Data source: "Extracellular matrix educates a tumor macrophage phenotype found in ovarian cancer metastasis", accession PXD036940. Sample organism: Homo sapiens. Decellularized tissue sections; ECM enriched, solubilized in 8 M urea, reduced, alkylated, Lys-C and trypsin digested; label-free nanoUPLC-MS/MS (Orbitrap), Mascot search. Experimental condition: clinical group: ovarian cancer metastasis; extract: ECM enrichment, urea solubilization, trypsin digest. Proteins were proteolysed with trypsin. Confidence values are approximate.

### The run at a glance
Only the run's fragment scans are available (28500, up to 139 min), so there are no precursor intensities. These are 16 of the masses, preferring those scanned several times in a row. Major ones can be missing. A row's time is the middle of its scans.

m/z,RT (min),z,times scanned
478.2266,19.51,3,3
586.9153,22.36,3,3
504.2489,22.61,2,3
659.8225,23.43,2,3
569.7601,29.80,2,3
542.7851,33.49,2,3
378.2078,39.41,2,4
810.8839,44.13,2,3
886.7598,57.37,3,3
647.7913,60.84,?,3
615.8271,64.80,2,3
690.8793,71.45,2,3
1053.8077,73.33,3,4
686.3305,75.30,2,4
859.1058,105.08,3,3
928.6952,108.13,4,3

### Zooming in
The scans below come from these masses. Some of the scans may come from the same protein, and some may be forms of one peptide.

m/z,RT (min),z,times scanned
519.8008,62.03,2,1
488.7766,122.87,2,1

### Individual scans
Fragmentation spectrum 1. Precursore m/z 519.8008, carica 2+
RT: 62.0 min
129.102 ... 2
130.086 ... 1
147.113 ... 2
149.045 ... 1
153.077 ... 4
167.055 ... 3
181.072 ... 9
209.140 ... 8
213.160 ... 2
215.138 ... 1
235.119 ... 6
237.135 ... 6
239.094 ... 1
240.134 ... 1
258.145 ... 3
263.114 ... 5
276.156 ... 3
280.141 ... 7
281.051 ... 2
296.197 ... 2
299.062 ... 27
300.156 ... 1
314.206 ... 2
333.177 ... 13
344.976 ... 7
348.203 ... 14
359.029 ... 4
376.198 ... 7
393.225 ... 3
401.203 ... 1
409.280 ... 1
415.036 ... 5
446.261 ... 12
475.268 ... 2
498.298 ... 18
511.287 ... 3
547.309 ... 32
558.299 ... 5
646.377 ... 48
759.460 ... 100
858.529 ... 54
Possible peptides:
- (carb)-HVLVTLGEK, probability 90%
Peak annotations:
y1-H2O 129.10
y1-NH3 130.09
y1 147.11
a1 153.08
b1 181.07
int(VL) 213.16
int(TL) 215.14
y2-H2O 258.15
y2 276.16
b2 280.14
int(LVT-H2O) 296.20
int(LGE) 300.16
int(LVT) 314.21
y3 333.18
b3 393.23
int(TLGE) 401.20
y4 446.26
precursor-NH3 2+ 511.29
y5 547.31
y6 646.38
y7 759.46
y8 858.53

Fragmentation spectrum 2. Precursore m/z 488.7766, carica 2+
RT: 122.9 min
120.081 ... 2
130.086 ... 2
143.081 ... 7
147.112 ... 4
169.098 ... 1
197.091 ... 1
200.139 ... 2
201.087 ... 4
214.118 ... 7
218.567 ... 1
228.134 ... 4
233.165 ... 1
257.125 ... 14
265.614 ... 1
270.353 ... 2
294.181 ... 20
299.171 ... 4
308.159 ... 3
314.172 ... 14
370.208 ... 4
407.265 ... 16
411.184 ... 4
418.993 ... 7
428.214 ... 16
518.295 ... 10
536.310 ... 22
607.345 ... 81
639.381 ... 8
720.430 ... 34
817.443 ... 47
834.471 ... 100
Possible peptides:
- (carb)-VNLAELFK, probability 85%
Peak annotations:
imm(F) 120.08
y1-NH3 130.09
b1 143.08
y1 147.11
int(NL-CO) 200.14
int(AE) 201.09
int(NL) 228.13
b2 257.13
y2 294.18
int(NLA) 299.17
int(LAE) 314.17
b3 370.21
y3 407.27
int(NLAE) 428.21
y4-H2O 518.30
y4 536.31
y5 607.35
y6 720.43
y7-NH3 817.44
y7 834.47

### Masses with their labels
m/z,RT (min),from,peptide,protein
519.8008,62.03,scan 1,(carb)-HVLVTLGEK,MYL6
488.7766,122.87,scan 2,(carb)-VNLAELFK,PRDX5